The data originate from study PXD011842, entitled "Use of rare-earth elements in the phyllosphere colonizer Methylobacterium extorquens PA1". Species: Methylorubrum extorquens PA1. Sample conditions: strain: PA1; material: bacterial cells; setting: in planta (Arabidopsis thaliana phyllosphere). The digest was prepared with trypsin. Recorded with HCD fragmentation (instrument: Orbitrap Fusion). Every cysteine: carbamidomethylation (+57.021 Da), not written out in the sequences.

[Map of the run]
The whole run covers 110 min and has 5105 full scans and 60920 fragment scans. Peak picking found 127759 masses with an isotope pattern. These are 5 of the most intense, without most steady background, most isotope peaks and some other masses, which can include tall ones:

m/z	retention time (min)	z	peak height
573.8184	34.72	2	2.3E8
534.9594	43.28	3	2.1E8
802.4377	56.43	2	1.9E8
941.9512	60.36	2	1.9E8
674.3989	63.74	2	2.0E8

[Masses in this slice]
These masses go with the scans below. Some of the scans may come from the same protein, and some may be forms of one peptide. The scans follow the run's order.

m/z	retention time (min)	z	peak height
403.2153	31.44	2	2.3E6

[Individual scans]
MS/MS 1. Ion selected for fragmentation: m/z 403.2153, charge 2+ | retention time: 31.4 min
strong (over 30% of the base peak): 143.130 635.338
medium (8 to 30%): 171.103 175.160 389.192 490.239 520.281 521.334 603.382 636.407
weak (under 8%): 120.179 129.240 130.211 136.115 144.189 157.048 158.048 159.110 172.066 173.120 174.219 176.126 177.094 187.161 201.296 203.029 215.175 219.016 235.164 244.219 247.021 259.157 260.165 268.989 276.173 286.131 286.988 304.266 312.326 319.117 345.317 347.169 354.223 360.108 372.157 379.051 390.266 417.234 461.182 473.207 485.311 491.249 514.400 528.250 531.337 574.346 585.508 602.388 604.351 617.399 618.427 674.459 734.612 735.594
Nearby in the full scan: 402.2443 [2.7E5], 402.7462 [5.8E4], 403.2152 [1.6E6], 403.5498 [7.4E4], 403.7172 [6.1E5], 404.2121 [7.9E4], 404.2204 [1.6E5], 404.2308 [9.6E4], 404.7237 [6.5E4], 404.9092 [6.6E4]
Top hit: AVDMLTR [very likely]
From: K(+)-insensitive pyrophosphate-energized proton pump (hppA, A0AAX3WB04, Methylorubrum extorquens)
Fragment matches: y5 at 635.338; y4 at 520.281; y2 at 276.173; b3 at 286.131

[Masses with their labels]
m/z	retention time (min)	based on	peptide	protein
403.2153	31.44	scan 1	AVDMLTR	hppA